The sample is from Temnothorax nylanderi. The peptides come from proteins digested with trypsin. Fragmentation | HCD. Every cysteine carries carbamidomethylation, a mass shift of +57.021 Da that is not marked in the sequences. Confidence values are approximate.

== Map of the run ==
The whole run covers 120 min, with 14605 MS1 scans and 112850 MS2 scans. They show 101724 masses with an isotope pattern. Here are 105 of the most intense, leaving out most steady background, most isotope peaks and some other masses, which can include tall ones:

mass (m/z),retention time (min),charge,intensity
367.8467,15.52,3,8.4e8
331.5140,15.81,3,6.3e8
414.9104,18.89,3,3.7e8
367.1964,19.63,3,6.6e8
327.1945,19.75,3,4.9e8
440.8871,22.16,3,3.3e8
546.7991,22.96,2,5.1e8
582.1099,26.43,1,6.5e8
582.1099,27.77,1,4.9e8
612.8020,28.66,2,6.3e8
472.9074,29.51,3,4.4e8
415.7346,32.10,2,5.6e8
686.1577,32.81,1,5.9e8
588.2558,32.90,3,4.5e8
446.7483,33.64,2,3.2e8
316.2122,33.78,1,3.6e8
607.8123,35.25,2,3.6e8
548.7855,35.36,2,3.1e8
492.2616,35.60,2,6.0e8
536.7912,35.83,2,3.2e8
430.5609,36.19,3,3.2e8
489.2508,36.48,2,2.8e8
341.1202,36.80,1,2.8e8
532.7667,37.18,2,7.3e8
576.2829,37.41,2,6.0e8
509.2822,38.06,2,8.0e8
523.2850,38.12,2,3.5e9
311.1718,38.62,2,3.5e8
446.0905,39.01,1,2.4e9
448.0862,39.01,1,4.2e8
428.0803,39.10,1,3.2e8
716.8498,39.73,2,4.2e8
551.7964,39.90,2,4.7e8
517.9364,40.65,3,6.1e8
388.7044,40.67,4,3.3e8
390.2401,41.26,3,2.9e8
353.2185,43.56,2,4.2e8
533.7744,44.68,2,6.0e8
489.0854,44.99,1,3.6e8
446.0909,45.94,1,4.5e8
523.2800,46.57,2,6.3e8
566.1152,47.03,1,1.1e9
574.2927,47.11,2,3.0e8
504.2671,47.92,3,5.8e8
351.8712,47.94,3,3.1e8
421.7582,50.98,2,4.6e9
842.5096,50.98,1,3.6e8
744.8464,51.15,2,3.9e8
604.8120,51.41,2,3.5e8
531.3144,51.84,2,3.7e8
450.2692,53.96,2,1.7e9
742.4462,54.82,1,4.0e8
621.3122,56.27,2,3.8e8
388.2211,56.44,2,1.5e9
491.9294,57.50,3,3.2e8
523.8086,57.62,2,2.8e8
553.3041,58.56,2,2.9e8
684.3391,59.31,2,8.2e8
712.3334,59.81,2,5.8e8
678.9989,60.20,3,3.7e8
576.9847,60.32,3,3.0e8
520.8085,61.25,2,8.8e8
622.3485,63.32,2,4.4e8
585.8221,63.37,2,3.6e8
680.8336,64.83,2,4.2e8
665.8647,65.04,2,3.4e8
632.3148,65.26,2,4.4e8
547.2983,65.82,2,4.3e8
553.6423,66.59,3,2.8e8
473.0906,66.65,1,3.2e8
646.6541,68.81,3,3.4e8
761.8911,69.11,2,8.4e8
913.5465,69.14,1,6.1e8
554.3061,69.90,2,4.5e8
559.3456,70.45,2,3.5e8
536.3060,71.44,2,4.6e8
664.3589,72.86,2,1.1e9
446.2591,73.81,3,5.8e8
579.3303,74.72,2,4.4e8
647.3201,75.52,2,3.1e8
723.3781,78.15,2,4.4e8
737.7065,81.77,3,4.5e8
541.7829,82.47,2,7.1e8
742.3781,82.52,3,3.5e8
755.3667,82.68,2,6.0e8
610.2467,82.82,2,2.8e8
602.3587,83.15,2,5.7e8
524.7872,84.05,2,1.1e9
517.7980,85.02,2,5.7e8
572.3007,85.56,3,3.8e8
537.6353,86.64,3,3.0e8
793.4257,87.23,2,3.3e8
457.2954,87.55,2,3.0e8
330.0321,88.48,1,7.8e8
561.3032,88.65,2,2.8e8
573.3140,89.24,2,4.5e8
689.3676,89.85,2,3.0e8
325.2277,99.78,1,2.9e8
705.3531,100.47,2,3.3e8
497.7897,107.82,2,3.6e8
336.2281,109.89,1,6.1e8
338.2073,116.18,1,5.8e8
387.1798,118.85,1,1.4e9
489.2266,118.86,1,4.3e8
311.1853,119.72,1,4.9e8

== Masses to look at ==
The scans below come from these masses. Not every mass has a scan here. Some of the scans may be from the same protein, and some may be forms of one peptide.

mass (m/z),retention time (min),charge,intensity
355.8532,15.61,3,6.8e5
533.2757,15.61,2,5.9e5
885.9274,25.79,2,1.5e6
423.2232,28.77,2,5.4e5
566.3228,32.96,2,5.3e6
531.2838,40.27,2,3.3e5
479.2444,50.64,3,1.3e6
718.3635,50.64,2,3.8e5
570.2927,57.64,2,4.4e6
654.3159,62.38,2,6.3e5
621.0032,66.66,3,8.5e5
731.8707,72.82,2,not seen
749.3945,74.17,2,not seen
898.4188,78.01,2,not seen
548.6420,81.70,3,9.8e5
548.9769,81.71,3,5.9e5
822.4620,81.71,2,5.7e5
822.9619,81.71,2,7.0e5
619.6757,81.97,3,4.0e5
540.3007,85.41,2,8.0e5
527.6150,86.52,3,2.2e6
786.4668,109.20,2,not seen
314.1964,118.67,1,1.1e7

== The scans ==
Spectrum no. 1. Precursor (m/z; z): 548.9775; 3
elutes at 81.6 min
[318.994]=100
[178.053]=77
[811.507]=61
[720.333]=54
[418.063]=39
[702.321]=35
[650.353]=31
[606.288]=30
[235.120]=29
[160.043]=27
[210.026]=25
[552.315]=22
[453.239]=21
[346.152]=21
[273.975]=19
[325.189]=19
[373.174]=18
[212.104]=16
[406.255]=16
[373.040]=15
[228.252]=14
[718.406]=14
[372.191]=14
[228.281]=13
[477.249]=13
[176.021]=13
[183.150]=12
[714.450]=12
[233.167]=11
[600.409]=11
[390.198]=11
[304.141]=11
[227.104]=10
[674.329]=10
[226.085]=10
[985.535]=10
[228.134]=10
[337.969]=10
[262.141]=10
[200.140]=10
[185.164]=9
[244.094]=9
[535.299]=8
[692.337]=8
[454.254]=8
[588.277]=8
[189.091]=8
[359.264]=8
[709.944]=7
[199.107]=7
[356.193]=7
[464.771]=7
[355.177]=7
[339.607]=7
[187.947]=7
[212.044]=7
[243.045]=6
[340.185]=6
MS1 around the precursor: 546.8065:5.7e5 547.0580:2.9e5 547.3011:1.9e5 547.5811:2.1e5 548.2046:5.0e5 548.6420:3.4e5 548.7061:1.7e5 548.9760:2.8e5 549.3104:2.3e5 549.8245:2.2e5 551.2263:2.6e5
Marked peaks: y3 = 359.26, y5 = 600.41, y6 = 714.45, y7 = 811.51, y7^2 = 406.26, b2 = 235.12, b4 = 477.25, b5 = 606.29, b6 = 720.33, b3-H2O = 346.15, b5-H2O = 588.28, b6-H2O = 702.32, a6 = 692.34, internal NIP = 325.19, internal PEL = 340.19, internal NLQ = 356.19, internal PNLQV = 552.32
Potential peptides:
* HPELENIPNLQVIK isolated at M+1, very high

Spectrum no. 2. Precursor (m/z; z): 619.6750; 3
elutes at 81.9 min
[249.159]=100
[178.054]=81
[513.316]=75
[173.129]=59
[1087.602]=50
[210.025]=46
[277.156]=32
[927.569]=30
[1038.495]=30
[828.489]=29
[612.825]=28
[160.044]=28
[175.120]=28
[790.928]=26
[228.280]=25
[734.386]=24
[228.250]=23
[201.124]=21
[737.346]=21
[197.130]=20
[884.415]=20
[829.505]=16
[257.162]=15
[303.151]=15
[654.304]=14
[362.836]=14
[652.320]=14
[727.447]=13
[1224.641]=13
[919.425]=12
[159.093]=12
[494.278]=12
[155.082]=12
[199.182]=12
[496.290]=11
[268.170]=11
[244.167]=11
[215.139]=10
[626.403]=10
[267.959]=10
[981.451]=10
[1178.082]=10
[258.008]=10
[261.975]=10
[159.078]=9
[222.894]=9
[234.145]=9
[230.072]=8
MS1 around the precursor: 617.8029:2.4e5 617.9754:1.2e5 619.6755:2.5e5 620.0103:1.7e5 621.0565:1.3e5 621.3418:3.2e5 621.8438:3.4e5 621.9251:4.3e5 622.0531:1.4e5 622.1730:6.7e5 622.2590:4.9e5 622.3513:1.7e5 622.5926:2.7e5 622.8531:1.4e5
Marked peaks: y1 = 175.12, y5 = 513.32, y5^2 = 257.16, y6 = 626.40, y7 = 727.45, y8 = 828.49, y9 = 927.57, y10 = 1087.60, y11 = 1224.64, y11^2 = 612.83, y14^2 = 734.39, y15^2 = 790.93, b2 = 277.16, y5-NH3 = 496.29, a2 = 249.16, internal VT-CO = 173.13, internal LT-H2O = 197.13, internal VT = 201.12, internal LT = 215.14
Potential peptides:
* YILTAAHCVTTLPAGLR, very high

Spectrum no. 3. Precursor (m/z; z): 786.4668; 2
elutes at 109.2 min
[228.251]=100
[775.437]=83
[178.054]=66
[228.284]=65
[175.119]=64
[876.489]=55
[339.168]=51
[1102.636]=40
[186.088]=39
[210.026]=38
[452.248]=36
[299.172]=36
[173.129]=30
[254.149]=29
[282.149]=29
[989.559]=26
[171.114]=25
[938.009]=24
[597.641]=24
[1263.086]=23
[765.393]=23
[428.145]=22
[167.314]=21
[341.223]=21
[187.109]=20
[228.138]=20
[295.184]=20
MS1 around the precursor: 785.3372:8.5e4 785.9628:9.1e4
Marked peaks: y7 = 775.44, y8 = 876.49, y9 = 989.56, y10 = 1102.64, b2 = 186.09, b3 = 299.17, b3-NH3 = 282.15, b4-NH3 = 339.17, b5-NH3 = 452.25, internal PGV = 254.15
Potential peptides:
* QGIGLLLTPGVVEFK isolated at M+1, high

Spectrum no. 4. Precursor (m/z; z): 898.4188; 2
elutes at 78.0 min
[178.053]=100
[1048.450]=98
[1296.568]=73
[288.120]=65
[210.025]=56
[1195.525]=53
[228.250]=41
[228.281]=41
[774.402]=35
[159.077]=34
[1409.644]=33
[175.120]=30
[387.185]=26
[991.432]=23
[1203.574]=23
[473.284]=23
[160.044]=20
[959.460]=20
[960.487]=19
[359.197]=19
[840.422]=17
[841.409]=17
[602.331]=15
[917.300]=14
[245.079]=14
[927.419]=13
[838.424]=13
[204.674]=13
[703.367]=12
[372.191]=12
Marked peaks: y1 = 175.12, y5 = 473.28, y6 = 602.33, y9 = 991.43, y10 = 1048.45, y11 = 1195.53, y12 = 1296.57, y13 = 1409.64, b2 = 159.08, b3 = 288.12, b4 = 387.19, internal DE = 245.08
Potential peptides:
* TGEVLTFGCNDEGALGR, very high

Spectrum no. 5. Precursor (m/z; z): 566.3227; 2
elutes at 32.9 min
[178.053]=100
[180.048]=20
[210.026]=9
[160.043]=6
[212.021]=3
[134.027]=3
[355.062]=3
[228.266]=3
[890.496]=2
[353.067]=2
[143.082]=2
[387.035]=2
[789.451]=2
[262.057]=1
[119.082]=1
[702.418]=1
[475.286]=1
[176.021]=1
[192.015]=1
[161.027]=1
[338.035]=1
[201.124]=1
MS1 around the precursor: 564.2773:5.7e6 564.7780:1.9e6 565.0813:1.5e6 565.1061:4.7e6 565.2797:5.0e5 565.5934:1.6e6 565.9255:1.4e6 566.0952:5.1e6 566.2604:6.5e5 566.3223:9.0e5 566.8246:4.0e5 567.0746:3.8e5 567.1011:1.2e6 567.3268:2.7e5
Marked peaks: y4 = 475.29, y7 = 702.42, y8 = 789.45, y9 = 890.50, b2 = 143.08
Potential peptides:
* AAVTSGAVVQTK, high

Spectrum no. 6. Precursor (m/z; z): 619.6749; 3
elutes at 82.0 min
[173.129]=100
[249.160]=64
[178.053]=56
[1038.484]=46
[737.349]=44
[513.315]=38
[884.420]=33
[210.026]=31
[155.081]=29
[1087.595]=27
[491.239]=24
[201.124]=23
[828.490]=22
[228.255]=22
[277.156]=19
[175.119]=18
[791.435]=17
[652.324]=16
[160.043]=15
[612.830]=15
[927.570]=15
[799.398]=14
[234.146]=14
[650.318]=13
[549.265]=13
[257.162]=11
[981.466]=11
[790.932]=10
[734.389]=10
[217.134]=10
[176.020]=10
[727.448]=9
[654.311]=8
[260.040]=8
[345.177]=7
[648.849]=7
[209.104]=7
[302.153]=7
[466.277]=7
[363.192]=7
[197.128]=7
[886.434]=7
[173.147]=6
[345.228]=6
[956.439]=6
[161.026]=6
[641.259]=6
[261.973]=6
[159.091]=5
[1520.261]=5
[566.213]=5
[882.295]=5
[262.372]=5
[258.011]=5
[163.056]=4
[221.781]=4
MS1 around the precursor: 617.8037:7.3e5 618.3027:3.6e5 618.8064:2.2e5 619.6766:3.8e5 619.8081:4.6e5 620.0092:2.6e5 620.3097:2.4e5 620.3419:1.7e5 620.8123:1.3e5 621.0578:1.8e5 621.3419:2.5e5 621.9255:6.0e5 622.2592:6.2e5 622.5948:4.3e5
Same precursor as scan 2 and at about the same time. Recurring here: that scan's y5^2, y7, y8, y9, y10, y11^2, y14^2 and y15^2.
Marked peaks: y1 = 175.12, y3 = 345.23, y5 = 513.32, y5^2 = 257.16, y7 = 727.45, y8 = 828.49, y9 = 927.57, y10 = 1087.60, y11^2 = 612.83, y14^2 = 734.39, y15^2 = 790.93, b2 = 277.16, a2 = 249.16, y15^2+i = 791.44
Potential peptides:
* YILTAAHCVTTLPAGLR, very high
Another precursor seems to contribute: SLGPFSTWESK, 2+, precursor 619.81. Ions: b2 = 201.12, y2 = 234.15, y4 = 549.27, y5 = 650.32, y6 = 737.35, y7 = 884.42, y8 = 981.47, y9 = 1038.48

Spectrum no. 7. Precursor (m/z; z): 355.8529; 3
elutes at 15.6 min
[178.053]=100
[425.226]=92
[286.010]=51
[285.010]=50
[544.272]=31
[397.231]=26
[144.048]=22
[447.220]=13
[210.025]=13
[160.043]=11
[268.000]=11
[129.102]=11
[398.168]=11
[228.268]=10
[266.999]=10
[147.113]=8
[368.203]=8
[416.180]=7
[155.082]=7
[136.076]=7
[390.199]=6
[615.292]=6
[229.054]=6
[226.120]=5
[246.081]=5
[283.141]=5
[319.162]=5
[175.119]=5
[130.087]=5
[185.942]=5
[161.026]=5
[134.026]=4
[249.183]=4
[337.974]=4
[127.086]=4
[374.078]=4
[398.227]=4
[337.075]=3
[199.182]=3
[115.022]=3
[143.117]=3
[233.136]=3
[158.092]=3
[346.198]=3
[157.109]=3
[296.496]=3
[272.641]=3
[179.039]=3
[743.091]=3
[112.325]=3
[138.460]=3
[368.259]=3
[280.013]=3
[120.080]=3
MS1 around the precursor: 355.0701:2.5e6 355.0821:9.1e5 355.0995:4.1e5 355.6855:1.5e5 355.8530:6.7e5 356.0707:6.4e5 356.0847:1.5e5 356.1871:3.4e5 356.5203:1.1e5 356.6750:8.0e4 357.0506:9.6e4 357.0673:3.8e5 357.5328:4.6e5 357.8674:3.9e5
Marked peaks: y1 = 147.11, y3 = 319.16, y4 = 390.20, y5 = 447.22, y6 = 544.27, y6^2 = 272.64, b4 = 368.20, b5 = 425.23, y1-H2O = 129.10, y1-NH3 = 130.09, a5 = 397.23, internal PGA = 226.12, internal PGAG = 283.14, internal PGAGD = 398.17
Potential peptides:
* RGPGGPPGAGDK, very high

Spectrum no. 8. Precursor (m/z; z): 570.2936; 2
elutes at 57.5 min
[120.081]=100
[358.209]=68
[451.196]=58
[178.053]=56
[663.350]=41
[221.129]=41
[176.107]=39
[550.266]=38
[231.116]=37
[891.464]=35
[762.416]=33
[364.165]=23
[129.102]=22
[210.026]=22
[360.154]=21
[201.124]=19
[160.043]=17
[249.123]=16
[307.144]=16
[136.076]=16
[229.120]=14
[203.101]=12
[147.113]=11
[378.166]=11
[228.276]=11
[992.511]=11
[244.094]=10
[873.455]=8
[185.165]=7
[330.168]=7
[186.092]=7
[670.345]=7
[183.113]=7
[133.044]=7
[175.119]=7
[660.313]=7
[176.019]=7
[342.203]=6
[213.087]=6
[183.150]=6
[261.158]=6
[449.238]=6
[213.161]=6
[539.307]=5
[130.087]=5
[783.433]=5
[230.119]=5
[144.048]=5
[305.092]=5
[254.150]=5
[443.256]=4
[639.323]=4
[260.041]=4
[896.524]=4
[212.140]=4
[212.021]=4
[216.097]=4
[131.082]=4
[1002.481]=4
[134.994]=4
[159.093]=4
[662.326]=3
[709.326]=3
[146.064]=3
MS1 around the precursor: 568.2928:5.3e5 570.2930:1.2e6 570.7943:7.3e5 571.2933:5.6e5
Marked peaks: y1 = 147.11, y2 = 307.14, y3 = 364.17, y4 = 451.20, y5 = 550.27, y6 = 663.35, y7 = 762.42, y8 = 891.46, y9 = 992.51, b2 = 249.12, b3 = 378.17, y1-H2O = 129.10, y1-NH3 = 130.09, y8-H2O = 873.46, b2-H2O = 231.12, b3-H2O = 360.15, a2 = 221.13, internal VL-CO = 185.17, internal EV-CO = 201.12, internal VL = 213.16, internal EV = 229.12, internal SGC = 305.09, internal TEV = 330.17, internal EVL = 342.20, imm F = 120.08, imm C(cam) = 133.04
Potential peptides:
* FTEVLVSGCK, very high

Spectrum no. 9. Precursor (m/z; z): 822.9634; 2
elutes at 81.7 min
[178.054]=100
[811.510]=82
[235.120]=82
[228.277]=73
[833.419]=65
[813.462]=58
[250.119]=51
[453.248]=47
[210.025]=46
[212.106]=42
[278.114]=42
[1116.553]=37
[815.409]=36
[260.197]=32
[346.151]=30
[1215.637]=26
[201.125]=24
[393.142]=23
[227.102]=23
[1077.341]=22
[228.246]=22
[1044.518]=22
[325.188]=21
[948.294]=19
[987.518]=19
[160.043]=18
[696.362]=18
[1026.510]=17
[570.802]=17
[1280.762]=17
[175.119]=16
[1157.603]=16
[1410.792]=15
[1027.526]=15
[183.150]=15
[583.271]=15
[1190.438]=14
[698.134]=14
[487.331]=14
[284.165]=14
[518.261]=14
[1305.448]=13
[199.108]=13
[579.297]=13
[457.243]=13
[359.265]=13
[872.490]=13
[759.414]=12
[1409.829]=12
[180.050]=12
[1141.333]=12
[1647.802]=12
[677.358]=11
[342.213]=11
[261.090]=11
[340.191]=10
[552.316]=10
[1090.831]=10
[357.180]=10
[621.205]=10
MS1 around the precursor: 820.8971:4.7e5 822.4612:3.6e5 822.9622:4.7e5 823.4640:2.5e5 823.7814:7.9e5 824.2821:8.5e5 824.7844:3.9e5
Marked peaks: y2 = 260.20, y3 = 359.27, y4 = 487.33, y7 = 811.51, y11 = 1280.76, b2 = 235.12, b7 = 833.42, b9 = 1044.52, b10 = 1157.60, b10^2 = 579.30, b3-H2O = 346.15, b7-H2O = 815.41, b9-H2O = 1026.51, precursor-H2O^2 = 813.46, internal NIP = 325.19, internal PEL = 340.19, internal LEN = 357.18, internal PNLQ = 453.25, internal PNLQV = 552.32, internal PELEN = 583.27, internal PELENI = 696.36
Potential peptides:
* HPELENIPNLQVIK isolated at M+1, very high

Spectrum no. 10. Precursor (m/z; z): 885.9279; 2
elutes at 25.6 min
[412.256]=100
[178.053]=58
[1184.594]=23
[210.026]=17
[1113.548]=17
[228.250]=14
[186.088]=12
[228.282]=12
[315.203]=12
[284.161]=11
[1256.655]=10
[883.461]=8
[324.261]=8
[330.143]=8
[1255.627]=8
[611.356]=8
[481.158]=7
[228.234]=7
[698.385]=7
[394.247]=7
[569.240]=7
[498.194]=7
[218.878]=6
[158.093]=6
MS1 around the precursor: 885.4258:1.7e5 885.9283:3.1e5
Marked peaks: y3 = 315.20, y4 = 412.26, y8 = 698.39, y10 = 883.46, y12 = 1113.55, y13 = 1184.59, y14 = 1255.63, b2 = 186.09, b4 = 330.14, y4-H2O = 394.25, b6-NH3 = 498.19, a2 = 158.09
Potential peptides:
* NASGNAAATENAAAGSPPAK isolated at M+1, high

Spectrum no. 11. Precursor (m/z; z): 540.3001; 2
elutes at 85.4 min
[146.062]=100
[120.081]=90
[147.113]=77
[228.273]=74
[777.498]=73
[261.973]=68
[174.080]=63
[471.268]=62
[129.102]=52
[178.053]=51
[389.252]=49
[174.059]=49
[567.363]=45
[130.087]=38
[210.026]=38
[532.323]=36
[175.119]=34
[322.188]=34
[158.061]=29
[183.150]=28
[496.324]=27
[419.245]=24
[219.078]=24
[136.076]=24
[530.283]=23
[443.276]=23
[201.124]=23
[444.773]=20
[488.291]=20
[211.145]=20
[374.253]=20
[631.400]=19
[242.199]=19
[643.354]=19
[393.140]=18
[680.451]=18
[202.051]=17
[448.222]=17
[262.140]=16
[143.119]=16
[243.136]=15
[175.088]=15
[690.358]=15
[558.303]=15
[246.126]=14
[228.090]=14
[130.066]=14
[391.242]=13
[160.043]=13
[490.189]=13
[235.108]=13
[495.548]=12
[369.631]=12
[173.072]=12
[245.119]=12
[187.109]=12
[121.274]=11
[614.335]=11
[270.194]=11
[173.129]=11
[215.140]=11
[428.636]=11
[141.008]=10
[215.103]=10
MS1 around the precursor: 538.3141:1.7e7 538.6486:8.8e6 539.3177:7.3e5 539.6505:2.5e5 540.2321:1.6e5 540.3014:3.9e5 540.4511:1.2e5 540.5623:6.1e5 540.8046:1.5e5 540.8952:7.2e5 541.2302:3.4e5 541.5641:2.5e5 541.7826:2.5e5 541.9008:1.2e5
Marked peaks: y1 = 147.11, y4 = 496.32, y5 = 567.36, y6 = 680.45, y7 = 777.50, y7^2 = 389.25, b1 = 174.06, y1-H2O = 129.10, y1-NH3 = 130.09, y8-H2O^2 = 444.77, a1 = 146.06, internal IAH = 322.19, internal PIAHL = 532.32
Potential peptides:
* [Acetyl]-MEPIAHLVK, very high

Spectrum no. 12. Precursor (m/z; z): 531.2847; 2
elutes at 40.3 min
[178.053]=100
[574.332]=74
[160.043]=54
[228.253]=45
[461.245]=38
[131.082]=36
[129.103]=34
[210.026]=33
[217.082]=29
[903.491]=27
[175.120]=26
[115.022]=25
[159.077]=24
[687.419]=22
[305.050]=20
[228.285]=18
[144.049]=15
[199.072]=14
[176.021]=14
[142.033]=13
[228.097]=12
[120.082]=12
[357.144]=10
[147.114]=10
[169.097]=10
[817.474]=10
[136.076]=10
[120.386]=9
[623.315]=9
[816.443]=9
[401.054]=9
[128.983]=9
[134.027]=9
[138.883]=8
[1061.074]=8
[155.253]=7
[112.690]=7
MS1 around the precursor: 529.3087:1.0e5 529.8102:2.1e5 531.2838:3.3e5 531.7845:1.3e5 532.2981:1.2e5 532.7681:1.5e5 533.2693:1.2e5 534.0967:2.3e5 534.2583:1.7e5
Marked peaks: y1 = 175.12, y4 = 461.25, y5 = 574.33, y6 = 687.42, y8 = 903.49, b2 = 159.08, b3-H2O = 228.10, b4-H2O = 357.14, a2 = 131.08
Potential peptides:
* SASEIISQAR, very high

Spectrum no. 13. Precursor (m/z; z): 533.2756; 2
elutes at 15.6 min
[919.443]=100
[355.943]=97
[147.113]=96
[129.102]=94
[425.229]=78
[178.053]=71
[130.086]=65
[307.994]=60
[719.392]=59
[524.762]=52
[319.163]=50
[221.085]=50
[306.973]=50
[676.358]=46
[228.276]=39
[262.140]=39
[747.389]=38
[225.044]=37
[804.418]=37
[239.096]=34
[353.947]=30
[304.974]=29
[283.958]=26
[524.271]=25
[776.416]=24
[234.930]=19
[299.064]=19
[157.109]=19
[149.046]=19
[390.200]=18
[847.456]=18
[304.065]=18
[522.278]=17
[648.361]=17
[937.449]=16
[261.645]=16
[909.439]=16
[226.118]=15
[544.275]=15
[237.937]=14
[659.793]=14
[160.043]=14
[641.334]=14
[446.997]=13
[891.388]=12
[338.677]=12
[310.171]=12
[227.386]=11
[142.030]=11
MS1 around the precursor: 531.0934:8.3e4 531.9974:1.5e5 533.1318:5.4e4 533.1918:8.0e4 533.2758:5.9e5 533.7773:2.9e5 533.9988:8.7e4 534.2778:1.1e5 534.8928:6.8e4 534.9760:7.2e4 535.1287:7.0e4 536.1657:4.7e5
Same neutral mass as scan 7, at another charge and at about the same time. Recurring here: that scan's b5, y1, y3, y4 and y6.
Marked peaks: y1 = 147.11, y2 = 262.14, y3 = 319.16, y4 = 390.20, y6 = 544.28, y7 = 641.33, y11 = 909.44, b5 = 425.23, b6 = 522.28, b6^2 = 261.65, b7^2 = 310.17, b8 = 676.36, b8^2 = 338.68, b9 = 747.39, b10 = 804.42, b11 = 919.44, y1-H2O = 129.10, y1-NH3 = 130.09, a8 = 648.36, a10 = 776.42, precursor-H2O^2 = 524.27, precursor-NH3^2 = 524.76, internal PGA = 226.12
Potential peptides:
* RGPGGPPGAGDK, very high

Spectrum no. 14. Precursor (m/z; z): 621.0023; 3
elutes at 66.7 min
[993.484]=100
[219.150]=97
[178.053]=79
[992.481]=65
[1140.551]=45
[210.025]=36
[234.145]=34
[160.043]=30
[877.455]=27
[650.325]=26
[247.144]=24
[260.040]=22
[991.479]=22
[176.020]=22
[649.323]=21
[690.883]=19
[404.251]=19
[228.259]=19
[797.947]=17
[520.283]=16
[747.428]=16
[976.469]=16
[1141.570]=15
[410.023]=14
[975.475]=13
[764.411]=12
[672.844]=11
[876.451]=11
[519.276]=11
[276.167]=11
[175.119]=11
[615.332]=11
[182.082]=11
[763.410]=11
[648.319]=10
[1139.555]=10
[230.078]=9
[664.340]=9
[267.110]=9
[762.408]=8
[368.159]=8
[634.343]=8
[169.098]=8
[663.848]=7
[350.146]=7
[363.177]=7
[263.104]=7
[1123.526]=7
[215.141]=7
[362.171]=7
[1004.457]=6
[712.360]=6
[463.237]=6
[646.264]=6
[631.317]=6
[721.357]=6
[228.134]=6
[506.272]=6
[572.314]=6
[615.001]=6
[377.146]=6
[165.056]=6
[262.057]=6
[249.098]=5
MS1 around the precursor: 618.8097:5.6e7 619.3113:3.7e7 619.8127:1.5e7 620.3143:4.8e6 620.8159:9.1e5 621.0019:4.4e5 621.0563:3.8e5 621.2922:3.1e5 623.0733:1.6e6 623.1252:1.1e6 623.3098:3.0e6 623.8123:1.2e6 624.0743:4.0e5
Marked peaks: y1 = 175.12, y2 = 276.17, y11^2 = 634.34, y12^2 = 690.88, y13^2 = 747.43, y14^2 = 797.95, b2 = 267.11, b3 = 368.16, b2-H2O = 249.10, b3-H2O = 350.15, precursor-H2O^3 = 615.00, precursor-NH3^3 = 615.33
Potential peptides:
* [Acetyl]-SHTILLVQPGDRPETR, high

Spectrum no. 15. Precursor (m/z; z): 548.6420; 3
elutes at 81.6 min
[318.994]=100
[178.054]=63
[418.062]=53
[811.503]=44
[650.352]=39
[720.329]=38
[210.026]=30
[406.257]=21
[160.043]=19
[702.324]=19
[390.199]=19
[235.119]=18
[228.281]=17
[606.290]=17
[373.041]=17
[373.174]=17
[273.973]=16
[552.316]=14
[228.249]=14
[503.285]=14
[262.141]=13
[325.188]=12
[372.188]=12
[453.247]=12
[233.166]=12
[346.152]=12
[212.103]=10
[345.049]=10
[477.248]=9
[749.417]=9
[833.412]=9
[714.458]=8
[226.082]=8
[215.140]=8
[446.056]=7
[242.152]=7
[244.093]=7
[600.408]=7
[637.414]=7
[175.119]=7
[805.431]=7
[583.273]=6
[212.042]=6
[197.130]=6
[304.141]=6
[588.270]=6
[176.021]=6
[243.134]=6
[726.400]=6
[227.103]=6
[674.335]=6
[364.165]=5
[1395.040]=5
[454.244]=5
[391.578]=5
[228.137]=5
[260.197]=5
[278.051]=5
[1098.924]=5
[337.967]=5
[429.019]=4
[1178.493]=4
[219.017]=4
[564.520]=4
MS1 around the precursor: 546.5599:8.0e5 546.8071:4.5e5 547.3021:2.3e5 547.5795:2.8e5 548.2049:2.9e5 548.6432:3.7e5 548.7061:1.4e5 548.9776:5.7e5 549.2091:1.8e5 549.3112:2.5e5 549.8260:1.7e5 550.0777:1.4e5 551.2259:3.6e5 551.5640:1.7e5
Marked peaks: y2 = 260.20, y5 = 600.41, y6 = 714.46, y7 = 811.50, y7^2 = 406.26, b2 = 235.12, b3 = 364.17, b4 = 477.25, b5 = 606.29, b6 = 720.33, b7 = 833.41, b13^2 = 749.42, b3-H2O = 346.15, b5-H2O = 588.27, b6-H2O = 702.32, internal NIP = 325.19, internal PNLQ = 453.25, internal PNLQV = 552.32, internal PELEN = 583.27
Potential peptides:
* HPELENIPNLQVIK, very high

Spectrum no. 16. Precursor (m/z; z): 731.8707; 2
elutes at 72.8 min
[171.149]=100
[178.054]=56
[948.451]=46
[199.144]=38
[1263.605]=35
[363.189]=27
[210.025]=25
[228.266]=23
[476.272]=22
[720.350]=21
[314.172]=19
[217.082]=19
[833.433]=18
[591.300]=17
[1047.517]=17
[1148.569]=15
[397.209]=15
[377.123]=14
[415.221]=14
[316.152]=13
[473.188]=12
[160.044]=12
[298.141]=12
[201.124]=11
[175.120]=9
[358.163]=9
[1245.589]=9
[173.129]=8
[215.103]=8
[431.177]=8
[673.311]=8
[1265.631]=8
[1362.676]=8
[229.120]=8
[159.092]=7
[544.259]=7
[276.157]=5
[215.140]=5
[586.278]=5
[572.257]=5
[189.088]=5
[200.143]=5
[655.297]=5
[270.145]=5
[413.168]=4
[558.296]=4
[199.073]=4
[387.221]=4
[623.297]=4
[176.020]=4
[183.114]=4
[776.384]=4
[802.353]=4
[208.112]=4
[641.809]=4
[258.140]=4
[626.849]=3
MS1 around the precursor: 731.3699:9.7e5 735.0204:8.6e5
Marked peaks: y2 = 276.16, y3 = 363.19, y4 = 476.27, y5 = 591.30, y6 = 720.35, y7 = 833.43, y8 = 948.45, y9 = 1047.52, y10 = 1148.57, y11 = 1263.61, y12 = 1362.68, b2 = 199.14, b3 = 314.17, b4 = 415.22, y2-H2O = 258.14, y11-H2O = 1245.59, y11-H2O^2 = 623.30, y12-NH3^2 = 673.31, b4-H2O = 397.21, a2 = 171.15, internal TV-CO = 173.13, internal TV-H2O = 183.11, internal DT-CO = 189.09, internal DT-H2O = 199.07, internal TV = 201.12, internal VD = 215.10, internal DT = 217.08, internal DI = 229.12, internal VDT-H2O = 298.14, internal VDT = 316.15, internal DIE = 358.16, internal DTVD = 431.18, internal DIED = 473.19
Potential peptides:
* VVDTVDIEDISEK isolated at M+1, very high

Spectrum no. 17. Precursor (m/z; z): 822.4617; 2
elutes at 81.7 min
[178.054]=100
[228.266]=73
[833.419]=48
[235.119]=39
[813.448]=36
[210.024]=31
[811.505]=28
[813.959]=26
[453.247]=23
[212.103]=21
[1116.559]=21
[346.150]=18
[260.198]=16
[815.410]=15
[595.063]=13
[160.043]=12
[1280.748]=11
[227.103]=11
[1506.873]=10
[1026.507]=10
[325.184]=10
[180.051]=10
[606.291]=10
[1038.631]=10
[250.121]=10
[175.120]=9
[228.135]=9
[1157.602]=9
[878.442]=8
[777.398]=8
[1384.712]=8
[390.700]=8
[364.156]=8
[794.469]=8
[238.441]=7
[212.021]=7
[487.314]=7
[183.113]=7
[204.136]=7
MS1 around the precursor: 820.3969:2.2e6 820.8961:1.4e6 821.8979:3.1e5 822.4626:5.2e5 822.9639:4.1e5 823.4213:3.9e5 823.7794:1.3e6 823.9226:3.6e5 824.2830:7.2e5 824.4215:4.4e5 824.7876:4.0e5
The same neutral mass as scan 15, at another charge and at about the same time. The peaks in common include scan 15's b2, b3, b5, b7, y2 and y7.
Marked peaks: y2 = 260.20, y7 = 811.51, y9 = 1038.63, y11 = 1280.75, y13 = 1506.87, b2 = 235.12, b3 = 364.16, b5 = 606.29, b7 = 833.42, b10 = 1157.60, b12 = 1384.71, y7-NH3 = 794.47, b3-H2O = 346.15, b7-H2O = 815.41, b9-H2O = 1026.51, precursor-H2O^2 = 813.45, precursor-NH3^2 = 813.96, internal PN = 212.10, internal PE = 227.10, internal NI = 228.14, internal PNLQ = 453.25
Potential peptides:
* HPELENIPNLQVIK, very high

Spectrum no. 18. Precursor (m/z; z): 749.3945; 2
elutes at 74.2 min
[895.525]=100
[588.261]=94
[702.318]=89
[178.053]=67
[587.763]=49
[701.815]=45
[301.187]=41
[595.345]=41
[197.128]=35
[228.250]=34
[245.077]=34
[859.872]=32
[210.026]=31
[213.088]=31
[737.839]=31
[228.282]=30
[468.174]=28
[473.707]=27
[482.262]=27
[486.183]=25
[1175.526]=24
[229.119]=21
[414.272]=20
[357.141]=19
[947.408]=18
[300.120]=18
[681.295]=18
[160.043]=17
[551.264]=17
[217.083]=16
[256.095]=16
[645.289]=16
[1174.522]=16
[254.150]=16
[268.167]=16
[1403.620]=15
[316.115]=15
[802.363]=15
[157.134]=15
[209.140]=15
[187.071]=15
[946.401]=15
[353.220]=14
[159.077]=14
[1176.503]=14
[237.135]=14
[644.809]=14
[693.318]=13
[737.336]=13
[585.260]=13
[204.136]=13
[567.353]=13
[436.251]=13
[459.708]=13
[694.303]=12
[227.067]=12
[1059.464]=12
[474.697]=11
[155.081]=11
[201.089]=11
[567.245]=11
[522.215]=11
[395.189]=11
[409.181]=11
Marked peaks: y2 = 204.14, y3 = 301.19, y4 = 414.27, y9 = 895.53, b2 = 187.07, b3-H2O = 256.10, b5-H2O = 486.18, a2 = 159.08
Potential peptides:
* EGSETVPGVVELPGK, high

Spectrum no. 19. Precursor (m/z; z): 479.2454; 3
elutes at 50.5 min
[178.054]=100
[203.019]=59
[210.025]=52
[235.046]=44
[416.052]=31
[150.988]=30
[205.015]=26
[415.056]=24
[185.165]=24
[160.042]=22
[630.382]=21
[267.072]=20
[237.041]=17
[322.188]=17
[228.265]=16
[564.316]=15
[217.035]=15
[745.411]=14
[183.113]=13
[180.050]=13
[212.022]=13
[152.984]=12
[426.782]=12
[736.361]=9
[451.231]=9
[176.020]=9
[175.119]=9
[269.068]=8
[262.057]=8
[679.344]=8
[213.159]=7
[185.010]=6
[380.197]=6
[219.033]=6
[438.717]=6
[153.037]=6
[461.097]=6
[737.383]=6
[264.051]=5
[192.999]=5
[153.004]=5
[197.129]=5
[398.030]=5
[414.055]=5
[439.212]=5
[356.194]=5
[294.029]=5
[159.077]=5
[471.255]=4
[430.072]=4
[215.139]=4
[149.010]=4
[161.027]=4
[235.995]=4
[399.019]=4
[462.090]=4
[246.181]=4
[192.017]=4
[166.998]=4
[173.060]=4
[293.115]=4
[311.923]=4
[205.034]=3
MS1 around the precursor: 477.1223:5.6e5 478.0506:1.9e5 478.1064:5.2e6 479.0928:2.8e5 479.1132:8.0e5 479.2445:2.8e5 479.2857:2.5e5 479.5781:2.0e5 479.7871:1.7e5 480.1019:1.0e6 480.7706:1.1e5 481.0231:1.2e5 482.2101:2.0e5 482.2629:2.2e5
Marked peaks: y1 = 175.12, y2 = 322.19, y3 = 451.23, y4 = 564.32, y5 = 679.34, y6 = 736.36, b5 = 471.26, y8-H2O^2 = 438.72, y8-NH3^2 = 439.21, b2-NH3 = 183.11
Potential peptides:
* KADVGAGTGDLEFR, high

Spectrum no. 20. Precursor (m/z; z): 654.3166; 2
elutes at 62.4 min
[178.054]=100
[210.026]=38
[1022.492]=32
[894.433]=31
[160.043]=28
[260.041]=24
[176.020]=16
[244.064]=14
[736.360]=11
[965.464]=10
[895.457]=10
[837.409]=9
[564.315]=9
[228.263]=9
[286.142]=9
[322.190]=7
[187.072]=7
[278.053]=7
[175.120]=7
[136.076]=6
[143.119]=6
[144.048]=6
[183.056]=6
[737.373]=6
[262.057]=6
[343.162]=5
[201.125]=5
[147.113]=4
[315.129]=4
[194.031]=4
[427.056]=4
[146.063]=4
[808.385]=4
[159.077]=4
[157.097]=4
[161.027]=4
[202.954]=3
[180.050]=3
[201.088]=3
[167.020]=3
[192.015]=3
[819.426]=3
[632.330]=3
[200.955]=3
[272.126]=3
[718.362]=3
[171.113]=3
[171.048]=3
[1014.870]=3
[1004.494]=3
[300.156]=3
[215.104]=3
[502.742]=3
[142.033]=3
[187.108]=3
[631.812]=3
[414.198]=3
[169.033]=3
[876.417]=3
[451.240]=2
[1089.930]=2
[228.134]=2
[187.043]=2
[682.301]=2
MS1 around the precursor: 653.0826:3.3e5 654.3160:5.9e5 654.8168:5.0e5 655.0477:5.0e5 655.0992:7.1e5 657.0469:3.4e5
Against scan 19, this peptide measures about 128.10 Da lighter. Recurring here: that scan's y1, y2, y4 and y6. Moved by the same mass: that scan's b5 to 343.16 (b4 here).
Marked peaks: y1 = 175.12, y2 = 322.19, y4 = 564.32, y6 = 736.36, y7 = 837.41, y8 = 894.43, y9 = 965.46, y10 = 1022.49, b2 = 187.07, b3 = 286.14, b4 = 343.16, b5 = 414.20, y6-H2O = 718.36, y8-H2O = 876.42, y10-H2O = 1004.49, y10-H2O^2 = 502.74, a2 = 159.08, internal VGA = 228.13, internal DVG = 272.13
Potential peptides:
* ADVGAGTGDLEFR, very high

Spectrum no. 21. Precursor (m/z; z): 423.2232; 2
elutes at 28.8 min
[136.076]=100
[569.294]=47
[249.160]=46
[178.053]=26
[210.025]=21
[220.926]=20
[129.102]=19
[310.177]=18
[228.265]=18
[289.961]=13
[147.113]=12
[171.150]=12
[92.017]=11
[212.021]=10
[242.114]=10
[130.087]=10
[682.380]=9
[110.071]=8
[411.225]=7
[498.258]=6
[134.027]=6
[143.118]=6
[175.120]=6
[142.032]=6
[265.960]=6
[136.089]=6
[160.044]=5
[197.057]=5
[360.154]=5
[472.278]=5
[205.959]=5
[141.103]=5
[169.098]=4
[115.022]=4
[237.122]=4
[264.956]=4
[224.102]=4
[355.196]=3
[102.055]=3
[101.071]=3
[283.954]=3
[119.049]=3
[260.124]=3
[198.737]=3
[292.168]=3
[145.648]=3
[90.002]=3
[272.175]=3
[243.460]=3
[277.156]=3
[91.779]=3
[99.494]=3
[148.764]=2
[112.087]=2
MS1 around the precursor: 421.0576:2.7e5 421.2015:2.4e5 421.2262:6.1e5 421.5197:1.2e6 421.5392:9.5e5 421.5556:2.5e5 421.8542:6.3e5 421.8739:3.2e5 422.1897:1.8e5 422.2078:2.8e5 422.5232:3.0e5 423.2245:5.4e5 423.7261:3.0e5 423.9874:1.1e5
Marked peaks: y1 = 147.11, y2 = 310.18, y3 = 411.23, y4 = 498.26, y5 = 569.29, y6 = 682.38, b2 = 277.16, y1-H2O = 129.10, y1-NH3 = 130.09, y2-H2O = 292.17, a2 = 249.16, internal AST-H2O = 242.11, internal AST = 260.12, imm Y = 136.08
Potential peptides:
* YIASTYK, very high

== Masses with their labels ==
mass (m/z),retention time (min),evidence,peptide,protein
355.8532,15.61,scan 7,RGPGGPPGAGDK,Uncharacterized protein LOC112452078 isoform X2 (A0A6J1PEM0)
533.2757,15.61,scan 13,RGPGGPPGAGDK,Uncharacterized protein LOC112452078 isoform X2 (A0A6J1PEM0)
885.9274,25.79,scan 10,NASGNAAATENAAAGSPPAK isolated at M+1,Histone H1E-like (A0A6J1QRW3)
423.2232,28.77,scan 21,YIASTYK,Histone H1E-like (A0A6J1QRW3)
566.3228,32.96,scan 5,AAVTSGAVVQTK,Histone H1E-like (A0A6J1QRW3)
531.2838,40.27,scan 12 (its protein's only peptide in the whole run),SASEIISQAR,Dynactin subunit 2 (A0A6J1QD55) (rests on one peptide)
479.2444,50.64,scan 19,KADVGAGTGDLEFR,Uncharacterized protein LOC112452078 isoform X2 (A0A6J1PEM0)
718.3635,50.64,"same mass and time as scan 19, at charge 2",KADVGAGTGDLEFR,Uncharacterized protein LOC112452078 isoform X2 (A0A6J1PEM0)
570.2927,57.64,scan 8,FTEVLVSGCK,MD-2-related lipid-recognition domain-containing protein (A0A4S2KP36)
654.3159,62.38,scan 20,ADVGAGTGDLEFR,Uncharacterized protein LOC112452078 isoform X2 (A0A6J1PEM0)
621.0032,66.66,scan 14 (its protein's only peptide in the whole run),[Acetyl]-SHTILLVQPGDRPETR,Enhancer of rudimentary homolog (A0A6J1QXR6) (rests on one peptide)
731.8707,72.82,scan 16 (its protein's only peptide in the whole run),VVDTVDIEDISEK isolated at M+1,CDGSH iron-sulfur domain-containing-like protein 2 (A0A4S2JQ82) (rests on one peptide)
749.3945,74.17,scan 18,EGSETVPGVVELPGK,Regulator of chromosome condensation isoform X1 (A0A6J1QKM1)
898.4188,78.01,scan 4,TGEVLTFGCNDEGALGR,Regulator of chromosome condensation isoform X1 (A0A6J1QKM1)
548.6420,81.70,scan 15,HPELENIPNLQVIK,Uncharacterized protein LOC112452078 isoform X2 (A0A6J1PEM0)
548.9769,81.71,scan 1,HPELENIPNLQVIK isolated at M+1,Uncharacterized protein LOC112452078 isoform X2 (A0A6J1PEM0)
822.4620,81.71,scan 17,HPELENIPNLQVIK,Uncharacterized protein LOC112452078 isoform X2 (A0A6J1PEM0)
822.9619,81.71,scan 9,HPELENIPNLQVIK isolated at M+1,Uncharacterized protein LOC112452078 isoform X2 (A0A6J1PEM0)
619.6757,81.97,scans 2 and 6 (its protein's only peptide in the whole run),YILTAAHCVTTLPAGLR,CLIP domain-containing serine protease (A0A6J1PRK8) (rests on one peptide)
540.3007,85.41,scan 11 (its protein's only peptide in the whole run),[Acetyl]-MEPIAHLVK,CDGSH iron-sulfur domain-containing-like protein 2 (A0A4S2JQ82) (rests on one peptide)
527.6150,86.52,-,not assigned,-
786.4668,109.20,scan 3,QGIGLLLTPGVVEFK isolated at M+1,Regulator of chromosome condensation isoform X1 (A0A6J1QKM1)
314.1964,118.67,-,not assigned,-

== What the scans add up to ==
- Scans 1, 7, 9, 13, 15, 17, 19 and 20: 4 peptides of Uncharacterized protein LOC112452078 isoform X2 (LOC112452078, A0A6J1PEM0, Temnothorax curvispinosus). These scans cover residues 185-198 and 277-302 of its 312 residues.
- Scans 3, 4 and 18: 3 peptides of Regulator of chromosome condensation isoform X1 (LOC112461836, A0A6J1QKM1, Temnothorax curvispinosus). These scans cover residues 93-109, 114-128 and 225-239 of its 435 residues.
- Scans 5, 10 and 21: 3 peptides of Histone H1E-like (LOC112463223, A0A6J1QRW3, Temnothorax curvispinosus). These scans cover residues 5-24, 68-74 and 90-101 of its 228 residues.
- Scans 11 and 16: 2 peptides of CDGSH iron-sulfur domain-containing-like protein 2 (DBV15_03321, A0A4S2JQ82, Temnothorax longispinosus). These scans cover residues 1-9 and 80-92 of its 109 residues.